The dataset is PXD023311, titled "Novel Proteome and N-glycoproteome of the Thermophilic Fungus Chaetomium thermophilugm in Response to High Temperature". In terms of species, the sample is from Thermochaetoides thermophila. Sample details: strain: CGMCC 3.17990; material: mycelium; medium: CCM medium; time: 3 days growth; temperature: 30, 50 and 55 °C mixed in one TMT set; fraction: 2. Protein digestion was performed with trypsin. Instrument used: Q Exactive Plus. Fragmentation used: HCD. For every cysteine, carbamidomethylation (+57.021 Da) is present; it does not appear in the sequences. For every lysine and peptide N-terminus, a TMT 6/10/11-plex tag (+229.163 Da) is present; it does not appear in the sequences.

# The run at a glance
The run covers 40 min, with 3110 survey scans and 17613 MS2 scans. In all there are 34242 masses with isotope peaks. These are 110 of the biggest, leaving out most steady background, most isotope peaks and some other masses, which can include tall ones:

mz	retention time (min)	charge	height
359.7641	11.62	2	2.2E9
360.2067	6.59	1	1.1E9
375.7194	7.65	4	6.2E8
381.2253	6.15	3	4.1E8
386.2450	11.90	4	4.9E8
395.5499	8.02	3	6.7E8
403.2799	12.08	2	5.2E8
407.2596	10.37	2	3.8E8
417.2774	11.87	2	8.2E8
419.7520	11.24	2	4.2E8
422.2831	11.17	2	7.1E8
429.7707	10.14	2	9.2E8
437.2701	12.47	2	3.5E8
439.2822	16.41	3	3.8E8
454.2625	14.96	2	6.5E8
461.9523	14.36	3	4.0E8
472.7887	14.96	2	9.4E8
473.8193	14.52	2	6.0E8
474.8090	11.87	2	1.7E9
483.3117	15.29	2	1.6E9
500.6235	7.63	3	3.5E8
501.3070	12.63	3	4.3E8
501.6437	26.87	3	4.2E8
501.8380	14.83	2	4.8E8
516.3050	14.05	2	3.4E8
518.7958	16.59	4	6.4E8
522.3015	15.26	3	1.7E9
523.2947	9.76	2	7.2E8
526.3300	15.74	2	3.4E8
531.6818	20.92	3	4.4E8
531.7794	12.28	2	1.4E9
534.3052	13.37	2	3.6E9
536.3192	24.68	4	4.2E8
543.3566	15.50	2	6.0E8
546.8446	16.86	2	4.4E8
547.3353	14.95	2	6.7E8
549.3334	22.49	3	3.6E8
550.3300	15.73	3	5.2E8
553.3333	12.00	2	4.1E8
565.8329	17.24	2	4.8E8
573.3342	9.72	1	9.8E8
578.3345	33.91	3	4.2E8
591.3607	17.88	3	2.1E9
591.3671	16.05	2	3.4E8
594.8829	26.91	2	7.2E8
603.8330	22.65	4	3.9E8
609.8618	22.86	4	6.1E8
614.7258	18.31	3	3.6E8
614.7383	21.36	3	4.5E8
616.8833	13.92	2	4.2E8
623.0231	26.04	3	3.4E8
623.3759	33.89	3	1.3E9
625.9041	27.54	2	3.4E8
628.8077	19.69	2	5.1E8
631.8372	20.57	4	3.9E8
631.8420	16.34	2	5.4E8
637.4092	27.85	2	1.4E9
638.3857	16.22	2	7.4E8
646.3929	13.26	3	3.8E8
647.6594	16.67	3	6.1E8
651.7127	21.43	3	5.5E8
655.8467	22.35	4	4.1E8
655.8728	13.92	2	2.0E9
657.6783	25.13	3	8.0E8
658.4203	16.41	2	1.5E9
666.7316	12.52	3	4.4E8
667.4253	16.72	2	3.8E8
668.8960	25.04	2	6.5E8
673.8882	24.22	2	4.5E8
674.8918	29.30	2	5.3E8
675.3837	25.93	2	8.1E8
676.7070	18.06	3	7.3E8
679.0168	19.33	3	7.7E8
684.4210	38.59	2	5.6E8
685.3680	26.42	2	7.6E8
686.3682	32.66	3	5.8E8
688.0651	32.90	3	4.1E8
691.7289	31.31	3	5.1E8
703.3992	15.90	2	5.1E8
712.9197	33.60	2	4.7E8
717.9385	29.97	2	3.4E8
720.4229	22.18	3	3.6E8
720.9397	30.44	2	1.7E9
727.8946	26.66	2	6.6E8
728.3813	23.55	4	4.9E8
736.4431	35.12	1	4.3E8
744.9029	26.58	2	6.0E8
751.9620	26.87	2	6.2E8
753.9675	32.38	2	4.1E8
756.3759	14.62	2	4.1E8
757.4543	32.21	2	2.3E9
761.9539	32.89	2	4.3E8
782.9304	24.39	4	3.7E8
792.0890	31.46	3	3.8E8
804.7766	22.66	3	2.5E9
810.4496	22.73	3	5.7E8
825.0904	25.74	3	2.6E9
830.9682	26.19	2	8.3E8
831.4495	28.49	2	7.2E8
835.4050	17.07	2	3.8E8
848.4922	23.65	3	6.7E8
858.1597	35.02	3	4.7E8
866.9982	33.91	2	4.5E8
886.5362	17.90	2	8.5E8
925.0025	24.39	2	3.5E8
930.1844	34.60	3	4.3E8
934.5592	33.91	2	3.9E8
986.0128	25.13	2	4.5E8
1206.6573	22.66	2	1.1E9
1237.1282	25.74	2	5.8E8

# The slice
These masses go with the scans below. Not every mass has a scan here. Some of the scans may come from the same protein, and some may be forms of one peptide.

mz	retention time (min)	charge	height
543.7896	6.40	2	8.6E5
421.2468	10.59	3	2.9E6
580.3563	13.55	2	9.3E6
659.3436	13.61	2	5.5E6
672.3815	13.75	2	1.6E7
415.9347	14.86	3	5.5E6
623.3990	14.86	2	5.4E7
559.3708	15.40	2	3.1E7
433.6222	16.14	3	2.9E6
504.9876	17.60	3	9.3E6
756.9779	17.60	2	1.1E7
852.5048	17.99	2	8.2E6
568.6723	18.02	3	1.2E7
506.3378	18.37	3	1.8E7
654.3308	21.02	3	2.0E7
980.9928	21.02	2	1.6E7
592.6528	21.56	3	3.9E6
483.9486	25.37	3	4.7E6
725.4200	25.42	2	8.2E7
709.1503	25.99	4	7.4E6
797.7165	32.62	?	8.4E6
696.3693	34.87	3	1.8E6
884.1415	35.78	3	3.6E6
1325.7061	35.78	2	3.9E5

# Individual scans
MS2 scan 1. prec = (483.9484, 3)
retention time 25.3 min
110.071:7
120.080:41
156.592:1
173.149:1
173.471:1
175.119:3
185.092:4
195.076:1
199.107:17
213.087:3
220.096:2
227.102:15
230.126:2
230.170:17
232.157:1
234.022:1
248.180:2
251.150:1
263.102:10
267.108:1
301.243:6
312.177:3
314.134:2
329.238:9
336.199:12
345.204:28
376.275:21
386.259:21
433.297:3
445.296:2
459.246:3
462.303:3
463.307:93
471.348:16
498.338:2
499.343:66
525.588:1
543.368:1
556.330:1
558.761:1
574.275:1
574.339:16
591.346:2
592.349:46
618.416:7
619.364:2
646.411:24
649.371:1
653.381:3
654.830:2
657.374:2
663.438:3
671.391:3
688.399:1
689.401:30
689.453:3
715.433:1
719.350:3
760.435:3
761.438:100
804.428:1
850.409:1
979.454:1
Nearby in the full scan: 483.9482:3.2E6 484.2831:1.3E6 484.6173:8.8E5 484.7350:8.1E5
Peptide call: VGLFDPESK 99%
Fragment matches: 120.080 (imm(F)), 185.092 (int(DP-CO)), 199.107 (int(PE-CO)), 213.087 (int(DP)), 227.102 (int(PE)), 230.170 (whole tag), 232.157 (y2++), 263.102 (int(FD)), 301.243 (a1), 314.134 (int(PES)), 329.238 (b1), 336.199 (y4-H2O++), 345.204 (y4++), 376.275 (y1), 386.259 (b2), 445.296 (y2-H2O), 463.307 (y2), 471.348 (a3), 499.343 (b3), 574.339 (y3-H2O), 592.349 (y3), 618.416 (a4), 646.411 (b4), 671.391 (y4-H2O), 689.401 (y4), 761.438 (b5), 804.428 (y5)

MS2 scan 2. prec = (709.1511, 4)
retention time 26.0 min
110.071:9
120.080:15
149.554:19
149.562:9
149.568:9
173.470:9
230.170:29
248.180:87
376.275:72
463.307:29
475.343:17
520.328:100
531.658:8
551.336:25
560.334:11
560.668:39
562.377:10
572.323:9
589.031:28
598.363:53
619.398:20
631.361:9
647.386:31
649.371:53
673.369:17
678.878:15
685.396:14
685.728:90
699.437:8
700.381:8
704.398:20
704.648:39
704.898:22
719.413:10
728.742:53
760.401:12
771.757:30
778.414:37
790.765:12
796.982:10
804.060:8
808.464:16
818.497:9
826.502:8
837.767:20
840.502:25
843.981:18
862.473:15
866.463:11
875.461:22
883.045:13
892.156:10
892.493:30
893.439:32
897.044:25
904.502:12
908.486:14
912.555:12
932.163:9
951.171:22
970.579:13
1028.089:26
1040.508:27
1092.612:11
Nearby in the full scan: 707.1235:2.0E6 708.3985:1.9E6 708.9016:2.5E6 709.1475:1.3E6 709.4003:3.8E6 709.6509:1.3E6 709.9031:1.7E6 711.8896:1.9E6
Peptide call: AWVLVN[Deamidated]PHAGPGGADKIWEK 20%; else AWVLVNPHAGPGGADKIWEK isolated at M+1 10%
The 1 Da shift has two readings: isotope or deamidation.
Fragment matches, assuming the first: 110.071 (imm(H)), 230.170 (whole tag), 376.275 (y1), 699.437 (b4), 704.648 (prec-H2O++++), 704.898 (prec-NH3++++), 808.464 (y11++), 843.981 (y12++)

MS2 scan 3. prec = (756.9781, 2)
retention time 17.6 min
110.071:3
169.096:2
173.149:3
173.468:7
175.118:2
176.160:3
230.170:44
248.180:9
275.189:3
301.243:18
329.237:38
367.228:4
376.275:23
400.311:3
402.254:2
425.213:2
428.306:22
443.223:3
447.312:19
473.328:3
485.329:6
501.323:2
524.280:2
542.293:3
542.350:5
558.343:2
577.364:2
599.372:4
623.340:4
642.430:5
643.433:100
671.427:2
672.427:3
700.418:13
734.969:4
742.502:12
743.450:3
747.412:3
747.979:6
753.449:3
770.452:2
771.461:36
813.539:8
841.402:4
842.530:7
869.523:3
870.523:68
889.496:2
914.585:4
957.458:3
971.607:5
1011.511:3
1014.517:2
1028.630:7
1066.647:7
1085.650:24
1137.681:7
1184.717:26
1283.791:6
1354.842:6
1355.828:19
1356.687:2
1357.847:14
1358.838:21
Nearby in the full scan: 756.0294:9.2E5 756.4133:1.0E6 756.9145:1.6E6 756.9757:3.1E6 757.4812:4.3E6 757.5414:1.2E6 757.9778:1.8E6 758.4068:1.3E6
Peptide call: VVGGGTAVPVAK 99%
Fragment matches: 230.170 (whole tag), 301.243 (a1), 329.237 (b1), 376.275 (y1), 400.311 (a2), 428.306 (b2), 447.312 (y2), 485.329 (b3), 542.350 (b4), 599.372 (b5), 643.433 (y4), 672.427 (a6), 700.418 (b6), 742.502 (y5), 747.979 (prec-H2O++), 753.449 (b7-H2O), 771.461 (b7), 813.539 (y6), 842.530 (a8), 870.523 (b8), 914.585 (y7), 971.607 (y8), 1028.630 (y9), 1066.647 (b10), 1085.650 (y10), 1137.681 (b11), 1184.717 (y11)

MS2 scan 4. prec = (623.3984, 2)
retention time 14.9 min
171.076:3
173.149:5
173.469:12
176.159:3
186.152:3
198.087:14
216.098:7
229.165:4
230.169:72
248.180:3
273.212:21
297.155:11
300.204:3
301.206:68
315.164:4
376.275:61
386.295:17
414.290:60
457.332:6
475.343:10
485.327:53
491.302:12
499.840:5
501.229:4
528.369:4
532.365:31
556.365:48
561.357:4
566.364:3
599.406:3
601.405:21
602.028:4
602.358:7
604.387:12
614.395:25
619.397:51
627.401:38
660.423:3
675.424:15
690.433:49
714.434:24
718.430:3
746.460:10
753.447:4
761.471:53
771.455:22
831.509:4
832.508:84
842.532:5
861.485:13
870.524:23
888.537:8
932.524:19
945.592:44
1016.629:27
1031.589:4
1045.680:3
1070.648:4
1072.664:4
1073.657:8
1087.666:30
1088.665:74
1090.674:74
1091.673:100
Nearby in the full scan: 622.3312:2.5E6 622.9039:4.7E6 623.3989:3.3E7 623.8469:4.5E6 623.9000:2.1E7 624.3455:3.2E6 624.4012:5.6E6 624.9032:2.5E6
Peptide call: AIAAASGVK 99%
Fragment matches: 198.087 (int(ASG-H2O)), 216.098 (int(ASG)), 230.169 (whole tag), 273.212 (a1), 301.206 (b1), 315.164 (int(ASGV)), 376.275 (y1), 386.295 (a2), 414.290 (b2), 457.332 (a3), 475.343 (y2), 485.327 (b3), 528.369 (a4), 532.365 (y3), 556.365 (b4), 599.406 (a5), 614.395 (prec-H2O++), 619.397 (y4), 627.401 (b5), 690.433 (y5), 714.434 (b6), 753.447 (b7-H2O), 761.471 (y6), 771.455 (b7), 832.508 (y7), 842.532 (a8), 870.524 (b8), 945.592 (y8)

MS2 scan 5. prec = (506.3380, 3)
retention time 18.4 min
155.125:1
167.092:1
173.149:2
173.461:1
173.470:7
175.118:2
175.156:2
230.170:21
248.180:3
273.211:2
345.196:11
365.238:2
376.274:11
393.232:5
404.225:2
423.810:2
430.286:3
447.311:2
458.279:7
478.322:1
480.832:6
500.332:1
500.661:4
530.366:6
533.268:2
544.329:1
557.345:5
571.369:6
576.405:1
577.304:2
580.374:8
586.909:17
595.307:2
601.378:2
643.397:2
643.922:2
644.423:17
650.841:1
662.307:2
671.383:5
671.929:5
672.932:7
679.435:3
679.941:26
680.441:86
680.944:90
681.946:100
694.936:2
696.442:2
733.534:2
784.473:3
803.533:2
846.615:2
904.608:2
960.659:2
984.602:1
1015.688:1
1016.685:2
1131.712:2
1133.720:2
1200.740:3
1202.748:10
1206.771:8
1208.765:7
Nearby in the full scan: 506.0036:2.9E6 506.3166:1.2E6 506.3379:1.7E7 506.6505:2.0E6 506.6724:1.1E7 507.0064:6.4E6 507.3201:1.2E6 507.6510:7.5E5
Peptide call: DIVNLKK 99%
Fragment matches: 230.170 (whole tag), 345.196 (b1), 376.274 (y1), 423.810 (y3++), 430.286 (a2), 458.279 (b2), 480.832 (y4++), 500.332 (prec-H2O+++), 500.661 (prec-NH3+++), 530.366 (y5++), 557.345 (b3), 571.369 (b6++), 586.909 (y6++), 733.534 (y2), 784.473 (b5), 846.615 (y3), 960.659 (y4)

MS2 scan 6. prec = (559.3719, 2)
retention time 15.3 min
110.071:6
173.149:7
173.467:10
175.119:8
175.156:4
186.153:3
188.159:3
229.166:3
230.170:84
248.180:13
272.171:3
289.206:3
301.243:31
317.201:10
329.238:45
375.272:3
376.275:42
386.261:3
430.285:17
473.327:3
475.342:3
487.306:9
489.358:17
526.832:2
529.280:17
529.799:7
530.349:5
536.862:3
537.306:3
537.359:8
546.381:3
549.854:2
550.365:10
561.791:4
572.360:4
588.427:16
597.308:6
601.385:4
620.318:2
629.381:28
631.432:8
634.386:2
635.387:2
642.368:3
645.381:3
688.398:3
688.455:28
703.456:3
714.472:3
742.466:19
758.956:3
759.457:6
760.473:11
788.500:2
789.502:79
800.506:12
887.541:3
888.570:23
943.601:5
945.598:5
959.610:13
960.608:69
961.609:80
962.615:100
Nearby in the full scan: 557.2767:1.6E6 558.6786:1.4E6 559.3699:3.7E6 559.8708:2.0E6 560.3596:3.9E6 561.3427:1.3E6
Peptide call: VTGAALK 65%
Fragment matches: 230.170 (whole tag), 301.243 (a1), 329.238 (b1), 376.275 (y1), 430.285 (b2), 487.306 (b3), 489.358 (y2), 550.365 (prec-H2O++), 601.385 (a5), 629.381 (b5), 631.432 (y4), 688.455 (y5), 714.472 (a6), 742.466 (b6), 789.502 (y6)

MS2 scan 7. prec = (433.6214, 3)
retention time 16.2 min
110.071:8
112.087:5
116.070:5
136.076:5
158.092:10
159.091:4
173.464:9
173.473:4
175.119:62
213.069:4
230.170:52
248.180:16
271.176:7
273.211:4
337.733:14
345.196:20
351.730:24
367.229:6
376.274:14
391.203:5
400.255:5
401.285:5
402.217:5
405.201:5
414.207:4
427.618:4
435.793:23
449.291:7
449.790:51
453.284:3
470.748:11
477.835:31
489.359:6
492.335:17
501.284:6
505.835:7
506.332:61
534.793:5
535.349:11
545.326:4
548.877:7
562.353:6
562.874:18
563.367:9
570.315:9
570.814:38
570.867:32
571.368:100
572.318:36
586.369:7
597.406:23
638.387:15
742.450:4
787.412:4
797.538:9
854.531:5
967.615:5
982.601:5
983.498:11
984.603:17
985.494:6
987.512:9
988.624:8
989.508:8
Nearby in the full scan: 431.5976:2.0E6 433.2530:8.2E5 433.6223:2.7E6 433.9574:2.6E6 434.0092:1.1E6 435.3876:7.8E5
Peptide call: DKPVLLR 99%
Fragment matches: 112.087 (imm(R-NH3)), 158.092 (y1-NH3), 175.119 (y1), 230.170 (whole tag), 271.176 (y2-NH3), 345.196 (b1), 351.730 (b2++), 400.255 (b3++), 401.285 (y3), 427.618 (prec-H2O+++), 449.790 (b4++), 477.835 (y6++), 506.332 (b5++), 562.874 (b6++), 597.406 (y5)

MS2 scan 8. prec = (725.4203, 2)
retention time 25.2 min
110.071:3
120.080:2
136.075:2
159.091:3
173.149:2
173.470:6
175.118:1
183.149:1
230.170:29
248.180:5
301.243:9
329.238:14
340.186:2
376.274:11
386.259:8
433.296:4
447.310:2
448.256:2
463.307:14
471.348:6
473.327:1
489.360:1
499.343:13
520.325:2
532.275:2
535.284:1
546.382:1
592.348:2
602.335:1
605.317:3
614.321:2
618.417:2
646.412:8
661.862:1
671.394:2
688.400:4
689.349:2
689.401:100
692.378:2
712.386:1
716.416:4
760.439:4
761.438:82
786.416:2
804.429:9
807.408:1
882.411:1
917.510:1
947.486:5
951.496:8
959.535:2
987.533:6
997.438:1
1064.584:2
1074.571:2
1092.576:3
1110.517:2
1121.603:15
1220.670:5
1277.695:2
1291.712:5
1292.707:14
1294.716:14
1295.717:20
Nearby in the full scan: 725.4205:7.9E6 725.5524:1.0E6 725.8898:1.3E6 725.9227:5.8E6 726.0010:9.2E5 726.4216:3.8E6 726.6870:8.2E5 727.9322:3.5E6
Same neutral mass as scan 1, in a different charge state and at about the same time. Shared peaks include that scan's b3, b4, b5, y1, y2, y3, y4 and y5.
Peptide call: VGLFDPESK 99%
Fragment matches: 120.080 (imm(F)), 230.170 (whole tag), 301.243 (a1), 329.238 (b1), 376.274 (y1), 386.259 (b2), 463.307 (y2), 471.348 (a3), 499.343 (b3), 592.348 (y3), 618.417 (a4), 646.412 (b4), 671.394 (y4-H2O), 689.401 (y4), 716.416 (prec-H2O++), 761.438 (b5), 786.416 (y5-H2O), 804.429 (y5), 951.496 (y6), 959.535 (a7), 987.533 (b7), 1064.584 (y7), 1074.571 (b8), 1121.603 (y8)

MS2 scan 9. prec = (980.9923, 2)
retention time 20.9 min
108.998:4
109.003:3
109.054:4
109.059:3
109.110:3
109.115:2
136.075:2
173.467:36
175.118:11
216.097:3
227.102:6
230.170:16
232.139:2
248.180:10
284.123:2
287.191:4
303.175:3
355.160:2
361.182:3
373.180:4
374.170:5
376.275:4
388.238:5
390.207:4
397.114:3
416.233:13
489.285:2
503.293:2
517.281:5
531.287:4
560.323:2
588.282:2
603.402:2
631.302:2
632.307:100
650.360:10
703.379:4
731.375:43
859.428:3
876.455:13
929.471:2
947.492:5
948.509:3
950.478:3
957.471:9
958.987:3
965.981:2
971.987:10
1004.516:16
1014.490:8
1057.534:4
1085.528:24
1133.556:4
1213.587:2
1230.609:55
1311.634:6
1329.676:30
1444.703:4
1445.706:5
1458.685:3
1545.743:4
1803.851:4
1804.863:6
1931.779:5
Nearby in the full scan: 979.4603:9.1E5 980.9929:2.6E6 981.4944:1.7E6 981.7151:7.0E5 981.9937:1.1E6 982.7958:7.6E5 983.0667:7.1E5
Peptide call: GETDVPEGAPEFISQR 99%
Fragment matches: 175.118 (y1), 216.097 (int(SQ)), 227.102 (int(PE)), 230.170 (whole tag), 284.123 (int(PEG)), 287.191 (b1), 303.175 (y2), 355.160 (int(PEGA)), 373.180 (y3-NH3), 374.170 (int(PEF)), 388.238 (a2), 390.207 (y3), 416.233 (b2), 489.285 (a3), 503.293 (y4), 517.281 (b3), 632.307 (b4), 650.360 (y5), 703.379 (a5), 731.375 (b5), 859.428 (y7-NH3), 876.455 (y7), 929.471 (a7), 947.492 (y8), 957.471 (b7), 971.987 (prec-H2O++), 1004.516 (y9), 1014.490 (b8), 1057.534 (a9), 1085.528 (b9), 1133.556 (y10), 1213.587 (y11-NH3), 1230.609 (y11), 1311.634 (b11), 1329.676 (y12), 1444.703 (y13), 1445.706 (y13 13C), 1458.685 (b12), 1545.743 (y14)

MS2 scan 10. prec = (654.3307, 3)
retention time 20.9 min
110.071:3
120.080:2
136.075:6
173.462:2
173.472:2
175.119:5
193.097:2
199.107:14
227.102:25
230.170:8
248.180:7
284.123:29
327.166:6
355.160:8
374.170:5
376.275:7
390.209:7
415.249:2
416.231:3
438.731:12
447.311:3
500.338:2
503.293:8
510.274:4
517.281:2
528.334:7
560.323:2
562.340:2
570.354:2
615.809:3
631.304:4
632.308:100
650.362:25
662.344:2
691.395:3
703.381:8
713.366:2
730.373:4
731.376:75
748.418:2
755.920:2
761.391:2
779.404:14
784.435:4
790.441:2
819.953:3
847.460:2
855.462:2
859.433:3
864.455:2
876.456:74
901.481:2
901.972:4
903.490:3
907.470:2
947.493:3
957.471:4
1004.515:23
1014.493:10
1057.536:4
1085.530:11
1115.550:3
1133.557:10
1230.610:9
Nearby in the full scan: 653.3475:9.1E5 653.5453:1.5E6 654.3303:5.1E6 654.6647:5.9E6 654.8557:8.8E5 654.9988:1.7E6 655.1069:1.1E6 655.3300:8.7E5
Same neutral mass as scan 9, in a different charge state and at about the same time. The peaks in common include that scan's y3, y4, y5, y7, y8, y9, y10 and y11.
Peptide call: GETDVPEGAPEFISQR 99%
Fragment matches: 120.080 (imm(F)), 175.119 (y1), 199.107 (int(PE-CO)), 227.102 (int(PE)), 230.170 (whole tag), 284.123 (int(PEG)), 355.160 (int(PEGA)), 374.170 (int(PEF)), 390.209 (y3), 416.231 (b2), 438.731 (y7++), 503.293 (y4), 517.281 (b3), 615.809 (y11++), 632.308 (b4), 650.362 (y5), 703.381 (a5), 713.366 (b5-H2O), 731.376 (b5), 761.391 (y6-H2O), 779.404 (y6), 859.433 (y7-NH3), 876.456 (y7), 947.493 (y8), 957.471 (b7), 1004.515 (y9), 1014.493 (b8), 1057.536 (a9), 1085.530 (b9), 1115.550 (y10-H2O), 1133.557 (y10), 1230.610 (y11)

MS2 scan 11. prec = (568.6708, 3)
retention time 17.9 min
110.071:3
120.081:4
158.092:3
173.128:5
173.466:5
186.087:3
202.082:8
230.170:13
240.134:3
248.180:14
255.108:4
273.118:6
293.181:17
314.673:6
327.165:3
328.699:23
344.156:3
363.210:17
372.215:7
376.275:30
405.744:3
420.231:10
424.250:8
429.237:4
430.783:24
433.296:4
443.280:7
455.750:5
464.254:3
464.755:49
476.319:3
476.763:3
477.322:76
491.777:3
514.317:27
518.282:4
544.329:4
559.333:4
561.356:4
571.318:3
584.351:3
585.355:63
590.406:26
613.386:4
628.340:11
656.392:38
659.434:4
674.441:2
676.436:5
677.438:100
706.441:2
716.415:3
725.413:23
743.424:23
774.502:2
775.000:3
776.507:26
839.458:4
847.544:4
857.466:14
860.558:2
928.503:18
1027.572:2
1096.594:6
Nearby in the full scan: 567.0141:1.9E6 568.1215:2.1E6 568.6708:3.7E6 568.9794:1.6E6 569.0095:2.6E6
Peptide call: AAAAAASNAVSITK 99%
Fragment matches: 158.092 (int(NA-CO)), 186.087 (int(NA)), 202.082 (int(SN)), 230.170 (whole tag), 255.108 (int(ASN-H2O)), 273.118 (int(ASN)), 344.156 (int(AASN)), 376.275 (y1), 443.280 (b3), 477.322 (y2), 514.317 (b4), 585.355 (b5), 590.406 (y3), 656.392 (b6), 659.434 (y4-H2O), 677.438 (y4), 725.413 (b7-H2O), 743.424 (b7), 776.507 (y5), 839.458 (b8-H2O), 847.544 (y6), 857.466 (b8), 928.503 (b9), 1027.572 (b10), 1096.594 (b11-H2O)

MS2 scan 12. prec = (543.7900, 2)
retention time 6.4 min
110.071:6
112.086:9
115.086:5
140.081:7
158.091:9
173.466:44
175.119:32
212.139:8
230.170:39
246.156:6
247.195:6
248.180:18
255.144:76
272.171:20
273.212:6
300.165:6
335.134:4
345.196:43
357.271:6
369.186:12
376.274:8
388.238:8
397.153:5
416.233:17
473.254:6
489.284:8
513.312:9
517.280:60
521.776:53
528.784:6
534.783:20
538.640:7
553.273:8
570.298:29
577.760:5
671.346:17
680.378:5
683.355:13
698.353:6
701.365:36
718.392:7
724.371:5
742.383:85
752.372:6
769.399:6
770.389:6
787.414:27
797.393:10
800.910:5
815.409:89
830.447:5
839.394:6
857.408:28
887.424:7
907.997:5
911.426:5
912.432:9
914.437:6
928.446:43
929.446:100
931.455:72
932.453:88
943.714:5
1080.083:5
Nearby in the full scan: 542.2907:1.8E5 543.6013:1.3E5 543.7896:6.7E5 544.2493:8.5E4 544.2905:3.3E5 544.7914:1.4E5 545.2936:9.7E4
Peptide call: DATPSNPR 99%
Fragment matches: 112.086 (imm(R-NH3)), 158.091 (y1-NH3), 175.119 (y1), 230.170 (whole tag), 255.144 (y2-NH3), 272.171 (y2), 345.196 (b1), 369.186 (y3-NH3), 388.238 (a2), 416.233 (b2), 489.284 (a3), 517.280 (b3), 534.783 (prec-H2O++), 553.273 (y5-NH3), 570.298 (y5), 671.346 (y6), 683.355 (b5-H2O), 701.365 (b5), 724.371 (y7-H2O), 742.383 (y7), 787.414 (a6), 797.393 (b6-H2O), 815.409 (b6)

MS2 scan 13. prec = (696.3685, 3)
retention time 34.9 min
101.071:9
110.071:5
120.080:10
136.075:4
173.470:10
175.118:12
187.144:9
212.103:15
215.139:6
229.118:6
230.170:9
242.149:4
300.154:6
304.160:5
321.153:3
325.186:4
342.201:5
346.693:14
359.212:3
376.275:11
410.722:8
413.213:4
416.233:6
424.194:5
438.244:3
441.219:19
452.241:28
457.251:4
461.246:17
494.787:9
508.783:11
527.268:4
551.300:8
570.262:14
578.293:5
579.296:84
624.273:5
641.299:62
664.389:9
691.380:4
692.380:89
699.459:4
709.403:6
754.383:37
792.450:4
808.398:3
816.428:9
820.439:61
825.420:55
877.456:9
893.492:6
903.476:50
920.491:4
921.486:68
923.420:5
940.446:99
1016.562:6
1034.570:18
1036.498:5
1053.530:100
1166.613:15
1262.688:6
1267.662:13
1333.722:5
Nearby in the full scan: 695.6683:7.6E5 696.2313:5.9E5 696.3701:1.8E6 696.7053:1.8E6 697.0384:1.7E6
Peptide call: EGYIQTILDAIAEHER 99%
Fragment matches: 101.071 (imm(Q)), 110.071 (imm(H)), 136.075 (imm(Y)), 175.118 (y1), 187.144 (int(TI-CO)), 215.139 (int(TI)), 229.118 (int(LD)), 230.170 (whole tag), 242.149 (int(IQ)), 300.154 (int(LDA)), 304.160 (y2), 321.153 (y5++), 342.201 (int(ILD)), 359.212 (b1), 413.213 (y7++), 416.233 (b2), 424.194 (y3-NH3), 441.219 (y3), 527.268 (y9++), 551.300 (a3), 570.262 (y4), 579.296 (b3), 624.273 (y5-NH3), 641.299 (y5), 664.389 (a4), 692.380 (b4), 754.383 (y6), 808.398 (y7-NH3), 820.439 (b5), 825.420 (y7), 893.492 (a6), 903.476 (b6-H2O), 921.486 (b6), 923.420 (y8-NH3), 940.446 (y8), 1016.562 (b7-H2O), 1034.570 (b7), 1036.498 (y9-NH3), 1053.530 (y9), 1166.613 (y10), 1262.688 (b9), 1267.662 (y11), 1333.722 (b10)

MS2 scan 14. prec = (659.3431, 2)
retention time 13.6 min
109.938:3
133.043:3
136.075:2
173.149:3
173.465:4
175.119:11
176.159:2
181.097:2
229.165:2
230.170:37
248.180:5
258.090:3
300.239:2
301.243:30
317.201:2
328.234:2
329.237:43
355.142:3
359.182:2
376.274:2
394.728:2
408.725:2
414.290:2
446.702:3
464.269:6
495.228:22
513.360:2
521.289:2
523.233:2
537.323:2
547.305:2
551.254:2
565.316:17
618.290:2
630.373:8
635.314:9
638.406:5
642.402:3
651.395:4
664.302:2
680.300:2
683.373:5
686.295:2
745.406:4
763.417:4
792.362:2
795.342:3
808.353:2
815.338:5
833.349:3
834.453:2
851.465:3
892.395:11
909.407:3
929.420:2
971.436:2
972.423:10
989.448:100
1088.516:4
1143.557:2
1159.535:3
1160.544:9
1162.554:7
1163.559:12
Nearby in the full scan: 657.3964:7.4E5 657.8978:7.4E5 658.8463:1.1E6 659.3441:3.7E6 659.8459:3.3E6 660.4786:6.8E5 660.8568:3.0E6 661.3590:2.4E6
Peptide call: VPPCPAYER 99%
Fragment matches: 133.043 (imm(C(cam))), 136.075 (imm(Y)), 175.119 (y1), 230.170 (whole tag), 258.090 (int(PC)), 301.243 (a1), 329.237 (b1), 355.142 (int(PPC)), 446.702 (y7++), 495.228 (y8++), 523.233 (int(PPCPA)), 618.290 (y5-NH3), 635.314 (y5), 683.373 (b4), 686.295 (int(PPCPAY)), 795.342 (y6), 851.465 (b6), 892.395 (y7), 971.436 (y8-H2O), 972.423 (y8-NH3), 989.448 (y8)

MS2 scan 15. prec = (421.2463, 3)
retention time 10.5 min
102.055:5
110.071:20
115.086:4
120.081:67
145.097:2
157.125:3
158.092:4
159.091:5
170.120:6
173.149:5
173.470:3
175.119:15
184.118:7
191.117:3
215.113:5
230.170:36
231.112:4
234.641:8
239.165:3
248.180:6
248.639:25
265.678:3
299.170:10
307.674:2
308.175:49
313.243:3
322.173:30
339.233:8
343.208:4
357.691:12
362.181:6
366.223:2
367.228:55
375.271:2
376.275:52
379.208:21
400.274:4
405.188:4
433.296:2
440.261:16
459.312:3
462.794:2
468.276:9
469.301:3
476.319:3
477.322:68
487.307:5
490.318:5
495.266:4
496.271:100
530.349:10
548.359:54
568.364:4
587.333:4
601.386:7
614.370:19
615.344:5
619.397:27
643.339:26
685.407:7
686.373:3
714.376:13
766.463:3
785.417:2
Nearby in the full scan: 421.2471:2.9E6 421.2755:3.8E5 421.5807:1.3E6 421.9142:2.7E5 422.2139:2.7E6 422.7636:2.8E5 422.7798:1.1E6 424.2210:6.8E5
Peptide call: HEFAATK 99%
Fragment matches: 102.055 (imm(E)), 110.071 (imm(H)), 120.081 (imm(F)), 184.118 (b1++), 230.170 (whole tag), 239.165 (y2++), 248.639 (b2++), 265.678 (y3-H2O++), 322.173 (b3++), 339.233 (a1), 357.691 (b4++), 367.228 (b1), 376.275 (y1), 459.312 (y2-H2O), 468.276 (a2), 477.322 (y2), 496.271 (b2), 530.349 (y3-H2O), 548.359 (y3), 601.386 (y4-H2O), 615.344 (a3), 619.397 (y4), 643.339 (b3), 714.376 (b4), 766.463 (y5), 785.417 (b5)

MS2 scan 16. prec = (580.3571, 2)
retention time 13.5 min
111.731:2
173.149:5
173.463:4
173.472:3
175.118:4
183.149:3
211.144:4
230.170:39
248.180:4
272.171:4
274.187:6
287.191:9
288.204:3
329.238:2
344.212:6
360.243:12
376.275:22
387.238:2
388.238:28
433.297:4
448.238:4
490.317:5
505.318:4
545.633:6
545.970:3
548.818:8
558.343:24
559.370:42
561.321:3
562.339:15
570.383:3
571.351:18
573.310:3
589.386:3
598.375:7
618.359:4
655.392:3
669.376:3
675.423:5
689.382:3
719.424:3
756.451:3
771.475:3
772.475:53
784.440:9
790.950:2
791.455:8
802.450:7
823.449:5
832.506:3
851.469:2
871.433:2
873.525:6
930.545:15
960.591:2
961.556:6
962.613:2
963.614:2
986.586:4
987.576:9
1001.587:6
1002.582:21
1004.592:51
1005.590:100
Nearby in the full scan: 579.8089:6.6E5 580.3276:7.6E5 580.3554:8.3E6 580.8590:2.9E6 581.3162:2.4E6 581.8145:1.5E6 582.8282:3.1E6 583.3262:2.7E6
Peptide call: GTPLGEK 99%
Fragment matches: 230.170 (whole tag), 287.191 (b1), 360.243 (a2), 376.275 (y1), 388.238 (b2), 505.318 (y2), 562.339 (y3), 570.383 (a4), 571.351 (prec-H2O++), 598.375 (b4), 655.392 (b5), 675.423 (y4), 772.475 (y5), 784.440 (b6), 873.525 (y6)

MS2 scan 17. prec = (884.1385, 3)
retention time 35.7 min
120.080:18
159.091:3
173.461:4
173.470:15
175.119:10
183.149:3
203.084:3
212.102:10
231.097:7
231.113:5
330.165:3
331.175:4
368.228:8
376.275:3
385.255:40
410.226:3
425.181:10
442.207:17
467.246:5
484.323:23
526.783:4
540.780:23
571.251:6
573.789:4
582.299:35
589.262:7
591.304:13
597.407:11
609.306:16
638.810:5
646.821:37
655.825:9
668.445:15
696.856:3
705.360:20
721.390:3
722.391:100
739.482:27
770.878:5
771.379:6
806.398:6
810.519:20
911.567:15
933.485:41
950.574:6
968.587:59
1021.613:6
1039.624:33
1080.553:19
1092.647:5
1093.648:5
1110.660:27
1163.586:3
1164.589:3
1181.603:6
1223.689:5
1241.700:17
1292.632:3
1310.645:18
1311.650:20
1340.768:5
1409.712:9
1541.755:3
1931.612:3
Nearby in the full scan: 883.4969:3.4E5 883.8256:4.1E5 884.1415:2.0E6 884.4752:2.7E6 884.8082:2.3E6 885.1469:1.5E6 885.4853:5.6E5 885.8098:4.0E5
Peptide call: YSELPNFTEVMAAGTAAALVPIR 99%
Fragment matches: 120.080 (imm(F)), 175.119 (y1), 203.084 (int(MA)), 212.102 (int(PN)), 231.097 (int(TE)), 231.113 (int(VM)), 330.165 (int(SEL)), 368.228 (y3-NH3), 385.255 (y3), 484.323 (y4), 589.262 (int(PNFTE)), 597.407 (y5), 609.306 (b3), 668.445 (y6), 722.391 (b4), 739.482 (y7), 810.519 (y8), 911.567 (y9), 933.485 (b6), 950.574 (y10-H2O), 968.587 (y10), 1021.613 (y11-H2O), 1039.624 (y11), 1080.553 (b7), 1092.647 (y12-H2O), 1093.648 (y12-H2O 13C), 1110.660 (y12), 1163.586 (b8-H2O), 1164.589 (b8-H2O 13C), 1181.603 (b8), 1223.689 (y13-H2O), 1241.700 (y13), 1292.632 (b9-H2O), 1310.645 (b9), 1311.650 (b9 13C), 1340.768 (y14), 1409.712 (b10)

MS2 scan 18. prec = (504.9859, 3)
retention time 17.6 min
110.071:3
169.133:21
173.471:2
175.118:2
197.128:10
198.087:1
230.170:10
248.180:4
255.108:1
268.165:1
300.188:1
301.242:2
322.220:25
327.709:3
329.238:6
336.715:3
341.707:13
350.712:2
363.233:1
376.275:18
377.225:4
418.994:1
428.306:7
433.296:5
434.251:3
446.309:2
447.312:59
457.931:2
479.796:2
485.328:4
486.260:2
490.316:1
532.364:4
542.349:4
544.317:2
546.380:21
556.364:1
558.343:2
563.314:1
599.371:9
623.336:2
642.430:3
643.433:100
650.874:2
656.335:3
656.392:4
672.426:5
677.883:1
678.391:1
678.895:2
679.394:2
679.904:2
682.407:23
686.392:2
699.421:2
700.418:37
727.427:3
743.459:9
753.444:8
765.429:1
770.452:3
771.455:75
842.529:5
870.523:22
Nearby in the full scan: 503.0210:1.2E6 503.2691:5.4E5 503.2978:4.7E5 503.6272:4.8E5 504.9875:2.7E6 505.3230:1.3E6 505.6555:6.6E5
Same neutral mass as scan 3, at another charge and at about the same time. Recurring here: scan 3's b4, b5, b6, b7, b8, y1, y2 and y4.
Peptide call: VVGGGTAVPVAK 99%
Fragment matches: 169.133 (int(VP-CO)), 197.128 (int(VP)), 230.170 (whole tag), 268.165 (int(AVP)), 301.242 (a1), 322.220 (y4++), 329.238 (b1), 376.275 (y1), 428.306 (b2), 447.312 (y2), 485.328 (b3), 542.349 (b4), 546.380 (y3), 599.371 (b5), 643.433 (y4), 672.426 (a6), 682.407 (b6-H2O), 700.418 (b6), 743.459 (a7), 753.444 (b7-H2O), 771.455 (b7), 842.529 (a8), 870.523 (b8)

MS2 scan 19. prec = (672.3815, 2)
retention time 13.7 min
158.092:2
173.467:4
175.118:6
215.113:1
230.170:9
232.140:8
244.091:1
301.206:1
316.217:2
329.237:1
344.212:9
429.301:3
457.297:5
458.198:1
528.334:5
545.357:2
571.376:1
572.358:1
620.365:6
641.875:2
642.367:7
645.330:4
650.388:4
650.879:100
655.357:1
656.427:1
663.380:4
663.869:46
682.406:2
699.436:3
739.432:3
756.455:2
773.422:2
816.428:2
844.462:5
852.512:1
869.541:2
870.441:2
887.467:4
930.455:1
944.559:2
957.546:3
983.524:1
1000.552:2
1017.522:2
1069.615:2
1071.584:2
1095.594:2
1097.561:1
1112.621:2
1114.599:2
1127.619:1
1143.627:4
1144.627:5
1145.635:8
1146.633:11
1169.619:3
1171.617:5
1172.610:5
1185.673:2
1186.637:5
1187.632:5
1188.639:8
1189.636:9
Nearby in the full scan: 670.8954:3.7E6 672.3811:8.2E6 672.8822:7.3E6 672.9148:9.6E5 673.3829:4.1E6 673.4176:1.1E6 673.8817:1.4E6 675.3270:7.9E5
Peptide call: ALSAPSGQIDR 50%
Fragment matches: 158.092 (y1-NH3), 175.118 (y1), 230.170 (whole tag), 301.206 (b1), 572.358 (b4), 663.380 (prec-H2O++), 663.869 (prec-NH3++), 756.455 (b6), 930.455 (y9), 1169.619 (b10)

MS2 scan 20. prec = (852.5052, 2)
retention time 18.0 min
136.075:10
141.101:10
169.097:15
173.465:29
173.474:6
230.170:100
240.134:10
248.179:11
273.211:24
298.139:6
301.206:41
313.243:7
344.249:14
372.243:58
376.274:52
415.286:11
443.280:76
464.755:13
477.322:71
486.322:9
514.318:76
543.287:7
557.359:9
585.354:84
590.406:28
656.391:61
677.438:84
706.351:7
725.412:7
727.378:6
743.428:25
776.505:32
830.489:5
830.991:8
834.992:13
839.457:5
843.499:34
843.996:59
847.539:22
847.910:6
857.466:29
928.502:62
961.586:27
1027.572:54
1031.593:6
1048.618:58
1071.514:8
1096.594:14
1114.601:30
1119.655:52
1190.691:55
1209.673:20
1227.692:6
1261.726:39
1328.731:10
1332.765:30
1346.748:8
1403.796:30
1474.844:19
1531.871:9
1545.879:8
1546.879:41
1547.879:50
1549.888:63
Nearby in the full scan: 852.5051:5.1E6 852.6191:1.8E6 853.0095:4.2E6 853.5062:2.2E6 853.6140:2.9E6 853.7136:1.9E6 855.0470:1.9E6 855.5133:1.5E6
Same neutral mass as scan 11, in a different charge state and at about the same time. The peaks in common include scan 11's b9, b10, y1, y2, y3, y4, y5 and y6.
Peptide call: AAAAAASNAVSITK 99%
Fragment matches: 230.170 (whole tag), 273.211 (a1), 301.206 (b1), 344.249 (a2), 372.243 (b2), 376.274 (y1), 415.286 (a3), 443.280 (b3), 477.322 (y2), 486.322 (a4), 514.318 (b4), 557.359 (a5), 585.354 (b5), 590.406 (y3), 656.391 (b6), 677.438 (y4), 725.412 (b7-H2O), 743.428 (b7), 776.505 (y5), 839.457 (b8-H2O), 843.499 (prec-H2O++), 843.996 (prec-NH3++), 847.539 (y6), 857.466 (b8), 928.502 (b9), 961.586 (y7), 1027.572 (b10), 1031.593 (y8-NH3), 1048.618 (y8), 1096.594 (b11-H2O), 1114.601 (b11), 1119.655 (y9), 1190.691 (y10), 1209.673 (b12-H2O), 1227.692 (b12), 1261.726 (y11), 1328.731 (b13), 1332.765 (y12), 1403.796 (y13)

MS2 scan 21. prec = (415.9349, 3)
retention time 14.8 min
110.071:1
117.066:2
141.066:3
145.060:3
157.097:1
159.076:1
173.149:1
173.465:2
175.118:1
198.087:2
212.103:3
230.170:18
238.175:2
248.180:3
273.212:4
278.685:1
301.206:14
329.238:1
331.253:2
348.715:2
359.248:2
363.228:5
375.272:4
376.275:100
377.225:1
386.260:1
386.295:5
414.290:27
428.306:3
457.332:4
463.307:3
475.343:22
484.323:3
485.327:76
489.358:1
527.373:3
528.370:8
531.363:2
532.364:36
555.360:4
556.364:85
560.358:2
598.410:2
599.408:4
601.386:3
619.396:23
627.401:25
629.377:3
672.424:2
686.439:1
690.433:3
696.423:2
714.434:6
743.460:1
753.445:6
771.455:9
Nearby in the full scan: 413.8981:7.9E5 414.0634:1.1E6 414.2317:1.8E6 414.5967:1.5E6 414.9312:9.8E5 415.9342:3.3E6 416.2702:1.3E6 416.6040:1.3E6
Same neutral mass as scan 4, in a different charge state and at about the same time. The peaks in common include scan 4's b5, b6, b7, y1, y2, y3, y4 and y5.
Peptide call: AIAAASGVK 99%
Fragment matches: 117.066 (int(SG-CO)), 141.066 (int(AS-H2O)), 145.060 (int(SG)), 157.097 (int(GV)), 159.076 (int(AS)), 230.170 (whole tag), 238.175 (y2++), 273.212 (a1), 301.206 (b1), 359.248 (y1-NH3), 376.275 (y1), 386.295 (a2), 414.290 (b2), 457.332 (a3), 475.343 (y2), 485.327 (b3), 528.370 (a4), 532.364 (y3), 556.364 (b4), 599.408 (a5), 601.386 (y4-H2O), 619.396 (y4), 627.401 (b5), 672.424 (y5-H2O), 686.439 (a6), 690.433 (y5), 696.423 (b6-H2O), 714.434 (b6), 743.460 (y6-H2O), 753.445 (b7-H2O), 771.455 (b7)

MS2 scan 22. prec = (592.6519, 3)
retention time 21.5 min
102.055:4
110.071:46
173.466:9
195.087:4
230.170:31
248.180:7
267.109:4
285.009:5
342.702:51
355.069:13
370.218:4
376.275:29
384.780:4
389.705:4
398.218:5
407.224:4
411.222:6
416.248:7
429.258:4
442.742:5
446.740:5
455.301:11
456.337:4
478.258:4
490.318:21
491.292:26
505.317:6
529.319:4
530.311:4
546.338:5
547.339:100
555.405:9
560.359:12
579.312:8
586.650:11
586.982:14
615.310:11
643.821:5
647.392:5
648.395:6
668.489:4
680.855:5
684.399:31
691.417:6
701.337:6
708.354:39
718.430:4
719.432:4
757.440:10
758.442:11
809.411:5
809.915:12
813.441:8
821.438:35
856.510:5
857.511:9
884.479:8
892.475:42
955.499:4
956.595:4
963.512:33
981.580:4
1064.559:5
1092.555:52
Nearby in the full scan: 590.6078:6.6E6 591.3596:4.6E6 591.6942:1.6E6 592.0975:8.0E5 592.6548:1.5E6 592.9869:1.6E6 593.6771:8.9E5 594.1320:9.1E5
Peptide call: WYELAAEHGNK 99%
Fragment matches: 102.055 (imm(E)), 110.071 (imm(H)), 195.087 (int(HG)), 230.170 (whole tag), 267.109 (int(EH)), 342.702 (y4++), 376.275 (y1), 398.218 (y5-H2O++), 407.224 (y5++), 416.248 (b1), 442.742 (y6++), 478.258 (y7++), 490.318 (y2), 530.311 (y3-NH3), 547.339 (y3), 579.312 (b2), 586.650 (prec-H2O+++), 586.982 (prec-NH3+++), 615.310 (b8++), 643.821 (b9++), 680.855 (y10++), 684.399 (y4), 708.354 (b3), 813.441 (y5), 821.438 (b4), 884.479 (y6), 892.475 (b5), 963.512 (b6), 1064.559 (a7), 1092.555 (b7)
Probable co-eluting peptide: VAGAATGVVVASPSK (3+, m/z 591.36): 560.359 (y3), 647.392 (y4), 718.430 (y5), 757.440 (b7), 856.510 (b8)

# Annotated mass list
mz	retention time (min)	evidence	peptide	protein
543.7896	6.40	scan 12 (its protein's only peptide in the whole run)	DATPSNPR	Prefoldin subunit 3 (G0S287) (rests on one peptide)
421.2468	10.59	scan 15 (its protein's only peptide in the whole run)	HEFAATK	PhoD-like phosphatase metallophosphatase domain-containing protein (G0SF85) (rests on one peptide)
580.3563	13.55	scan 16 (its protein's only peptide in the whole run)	GTPLGEK	biotin synthase (G0S341) (rests on one peptide)
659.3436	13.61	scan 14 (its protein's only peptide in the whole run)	VPPCPAYER	mRNA 3'-end-processing protein (G0SD77) (rests on one peptide)
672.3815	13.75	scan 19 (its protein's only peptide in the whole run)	ALSAPSGQIDR (uncertain)	DAGKc domain-containing protein (G0S4M1), if the peptide is right (rests on one peptide)
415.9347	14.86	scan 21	AIAAASGVK	very-long-chain enoyl-CoA reductase (G0RZ65)
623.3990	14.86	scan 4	AIAAASGVK	very-long-chain enoyl-CoA reductase (G0RZ65)
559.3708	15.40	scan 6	VTGAALK (uncertain)	-
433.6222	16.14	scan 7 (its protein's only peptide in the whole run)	DKPVLLR	Putative FAD-binding protein (G0SGY9) (rests on one peptide)
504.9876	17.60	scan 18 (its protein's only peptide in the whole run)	VVGGGTAVPVAK	Sphingolipid delta(4)-desaturase (G0SEH5) (rests on one peptide)
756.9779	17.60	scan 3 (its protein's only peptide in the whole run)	VVGGGTAVPVAK	Sphingolipid delta(4)-desaturase (G0SEH5) (rests on one peptide)
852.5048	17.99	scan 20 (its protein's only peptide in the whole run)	AAAAAASNAVSITK	NADH-ubiquinone oxidoreductase-like protein (G0SEF0) (rests on one peptide)
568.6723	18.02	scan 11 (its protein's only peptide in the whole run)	AAAAAASNAVSITK	NADH-ubiquinone oxidoreductase-like protein (G0SEF0) (rests on one peptide)
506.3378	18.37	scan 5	DIVNLKK	Chitin synthase (G0SDG1)
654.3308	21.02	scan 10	GETDVPEGAPEFISQR	Chitin synthase (G0SDG1)
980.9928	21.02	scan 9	GETDVPEGAPEFISQR	Chitin synthase (G0SDG1)
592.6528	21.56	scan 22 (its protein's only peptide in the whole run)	WYELAAEHGNK	Chitin synthase-like protein (G0SB61) (rests on one peptide)
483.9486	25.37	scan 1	VGLFDPESK	very-long-chain enoyl-CoA reductase (G0RZ65)
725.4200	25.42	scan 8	VGLFDPESK	very-long-chain enoyl-CoA reductase (G0RZ65)
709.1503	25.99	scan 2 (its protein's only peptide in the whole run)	AWVLVN[Deamidated]PHAGPGGADKIWEK (only a guess)	DAGKc domain-containing protein (G0S4M1), if the peptide is right (rests on one peptide)
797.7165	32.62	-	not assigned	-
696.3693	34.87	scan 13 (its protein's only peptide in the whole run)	EGYIQTILDAIAEHER	Adenosine deaminase-like protein (G0S6L0) (rests on one peptide)
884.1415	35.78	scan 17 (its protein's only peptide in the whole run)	YSELPNFTEVMAAGTAAALVPIR	Branched-chain amino acid aminotransferase-like protein (G0SC31) (rests on one peptide)
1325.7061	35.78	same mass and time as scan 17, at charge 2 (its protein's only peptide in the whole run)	YSELPNFTEVMAAGTAAALVPIR	Branched-chain amino acid aminotransferase-like protein (G0SC31) (rests on one peptide)

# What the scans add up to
- Scans 1, 4, 8 and 21: 2 peptides of very-long-chain enoyl-CoA reductase (CTHT_0001860, G0RZ65, Chaetomium thermophilum). These scans cover residues 39-47 and 52-60 of its 316 residues.
- Scans 5, 9 and 10: 2 peptides of Chitin synthase (CTHT_0051660, G0SDG1, Chaetomium thermophilum). These scans cover residues 231-237 and 510-525 of its 904 residues.